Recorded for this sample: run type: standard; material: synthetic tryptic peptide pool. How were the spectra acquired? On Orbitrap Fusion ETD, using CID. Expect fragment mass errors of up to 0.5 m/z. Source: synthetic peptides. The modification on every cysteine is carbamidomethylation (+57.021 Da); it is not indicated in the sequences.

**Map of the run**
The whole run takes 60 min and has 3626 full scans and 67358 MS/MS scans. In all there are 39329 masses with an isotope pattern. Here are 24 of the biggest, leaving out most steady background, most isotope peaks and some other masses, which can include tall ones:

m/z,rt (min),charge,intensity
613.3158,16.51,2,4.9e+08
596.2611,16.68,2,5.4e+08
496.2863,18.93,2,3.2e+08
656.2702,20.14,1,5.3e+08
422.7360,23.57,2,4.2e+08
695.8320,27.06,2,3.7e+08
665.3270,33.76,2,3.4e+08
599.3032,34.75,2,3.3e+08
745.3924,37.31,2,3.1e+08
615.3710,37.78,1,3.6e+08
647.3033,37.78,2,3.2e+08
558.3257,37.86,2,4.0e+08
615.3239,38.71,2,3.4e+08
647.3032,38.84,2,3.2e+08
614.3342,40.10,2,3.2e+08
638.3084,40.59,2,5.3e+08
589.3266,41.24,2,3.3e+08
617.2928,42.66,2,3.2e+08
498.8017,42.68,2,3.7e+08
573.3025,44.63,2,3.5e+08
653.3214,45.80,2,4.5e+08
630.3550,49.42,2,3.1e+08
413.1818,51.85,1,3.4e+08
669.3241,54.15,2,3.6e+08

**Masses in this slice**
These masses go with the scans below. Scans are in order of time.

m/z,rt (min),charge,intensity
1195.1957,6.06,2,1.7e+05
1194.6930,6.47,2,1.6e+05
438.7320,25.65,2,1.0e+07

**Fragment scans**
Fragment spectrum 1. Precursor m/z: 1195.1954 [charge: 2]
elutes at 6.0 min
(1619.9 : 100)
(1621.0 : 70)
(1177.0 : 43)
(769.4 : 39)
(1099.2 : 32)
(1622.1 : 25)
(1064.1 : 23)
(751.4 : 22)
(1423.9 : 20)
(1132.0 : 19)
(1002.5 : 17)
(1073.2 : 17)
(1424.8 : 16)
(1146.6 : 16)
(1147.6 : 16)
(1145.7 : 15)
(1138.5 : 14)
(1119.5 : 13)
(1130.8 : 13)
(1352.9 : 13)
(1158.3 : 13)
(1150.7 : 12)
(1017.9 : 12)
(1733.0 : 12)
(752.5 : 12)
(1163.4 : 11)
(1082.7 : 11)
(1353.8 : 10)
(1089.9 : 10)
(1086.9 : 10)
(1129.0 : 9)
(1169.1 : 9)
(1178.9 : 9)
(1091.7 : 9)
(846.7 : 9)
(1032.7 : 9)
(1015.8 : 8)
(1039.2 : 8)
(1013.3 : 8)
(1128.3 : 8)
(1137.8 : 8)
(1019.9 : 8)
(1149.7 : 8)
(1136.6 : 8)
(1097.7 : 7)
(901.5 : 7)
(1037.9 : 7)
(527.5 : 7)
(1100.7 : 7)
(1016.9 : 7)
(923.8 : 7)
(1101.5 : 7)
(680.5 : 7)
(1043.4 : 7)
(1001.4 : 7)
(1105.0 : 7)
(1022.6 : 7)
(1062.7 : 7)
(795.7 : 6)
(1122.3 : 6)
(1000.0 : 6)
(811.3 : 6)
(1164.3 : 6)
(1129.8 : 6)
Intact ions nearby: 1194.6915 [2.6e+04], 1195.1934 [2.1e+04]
Interpretation: EGLLATAIPVAPLQLPLSGTTPTK via the M+1 peak
Probability correct: 65%
Alternatives: -
Annotated peaks: y9 (901.5); y13 (1352.9); y14 (1423.9); y16 (1619.9); y17 (1733.0); b8 (769.4); b8-H2O (751.4); b8-H2O iso1 (752.5); y13 iso1 (1353.8); y14 iso1 (1424.8); y16 iso1 (1621.0)

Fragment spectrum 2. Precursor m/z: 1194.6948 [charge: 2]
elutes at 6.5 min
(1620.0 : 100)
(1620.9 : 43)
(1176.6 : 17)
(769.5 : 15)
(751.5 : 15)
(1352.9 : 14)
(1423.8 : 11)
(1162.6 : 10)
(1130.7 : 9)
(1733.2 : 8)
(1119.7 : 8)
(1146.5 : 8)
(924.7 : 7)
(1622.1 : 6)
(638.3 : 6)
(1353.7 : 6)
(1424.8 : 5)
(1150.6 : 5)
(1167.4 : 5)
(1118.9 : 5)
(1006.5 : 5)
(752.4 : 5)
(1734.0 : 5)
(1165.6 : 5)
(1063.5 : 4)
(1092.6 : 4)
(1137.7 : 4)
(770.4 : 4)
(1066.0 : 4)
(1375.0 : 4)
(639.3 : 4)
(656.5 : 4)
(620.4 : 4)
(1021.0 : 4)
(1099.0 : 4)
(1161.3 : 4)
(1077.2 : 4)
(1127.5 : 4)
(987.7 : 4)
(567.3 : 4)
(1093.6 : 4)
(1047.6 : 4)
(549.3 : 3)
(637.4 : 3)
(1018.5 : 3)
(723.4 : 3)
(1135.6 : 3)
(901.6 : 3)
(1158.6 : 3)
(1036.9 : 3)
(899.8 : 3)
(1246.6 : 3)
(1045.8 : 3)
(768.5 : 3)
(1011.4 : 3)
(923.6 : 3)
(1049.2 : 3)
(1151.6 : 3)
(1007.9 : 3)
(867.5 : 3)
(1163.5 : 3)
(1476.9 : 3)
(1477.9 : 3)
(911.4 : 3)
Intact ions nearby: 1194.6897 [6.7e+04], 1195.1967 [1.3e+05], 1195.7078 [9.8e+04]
Interpretation: EGLLATAIPVAPLQLPLSGTTPTK
Probability correct: 90%
Alternatives: -
Annotated peaks: y9 (901.6); y13 (1352.9); y14 (1423.8); y16 (1620.0); y17 (1733.2); b7 (656.5); b8 (769.5); b14 (1375.0); b6-H2O (567.3); b8-H2O (751.5); b8-H2O iso1 (752.4); b8 iso1 (770.4); y13 iso1 (1353.7); y14 iso1 (1424.8); y16 iso1 (1620.9); y17 iso1 (1734.0)

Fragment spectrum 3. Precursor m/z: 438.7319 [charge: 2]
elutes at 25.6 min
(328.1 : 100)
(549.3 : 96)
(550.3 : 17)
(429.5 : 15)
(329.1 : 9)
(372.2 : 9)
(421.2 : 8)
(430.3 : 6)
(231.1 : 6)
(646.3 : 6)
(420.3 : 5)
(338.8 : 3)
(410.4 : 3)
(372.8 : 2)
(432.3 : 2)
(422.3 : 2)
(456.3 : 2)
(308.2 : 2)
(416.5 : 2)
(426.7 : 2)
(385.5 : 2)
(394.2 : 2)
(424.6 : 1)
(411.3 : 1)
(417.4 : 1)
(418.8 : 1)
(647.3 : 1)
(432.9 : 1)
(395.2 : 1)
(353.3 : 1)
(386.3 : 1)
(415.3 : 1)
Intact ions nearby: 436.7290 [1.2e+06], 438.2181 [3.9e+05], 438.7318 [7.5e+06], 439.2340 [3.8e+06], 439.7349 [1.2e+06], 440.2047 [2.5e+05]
Interpretation: GHLLQPPD
Probability correct: 99%
Alternatives: -
Annotated peaks: y2 (231.1); y3 (328.1); y4 (456.3); y7++ (410.4); b4 (421.2); b5 (549.3); b6 (646.3); b7++ (372.2); parent-H2O++ (429.5); b4 iso1 (422.3); b5 iso1 (550.3); b6 iso1 (647.3)

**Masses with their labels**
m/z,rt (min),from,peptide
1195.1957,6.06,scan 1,EGLLATAIPVAPLQLPLSGTTPTK via the M+1 peak (uncertain)
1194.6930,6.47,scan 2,EGLLATAIPVAPLQLPLSGTTPTK
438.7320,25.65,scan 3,GHLLQPPD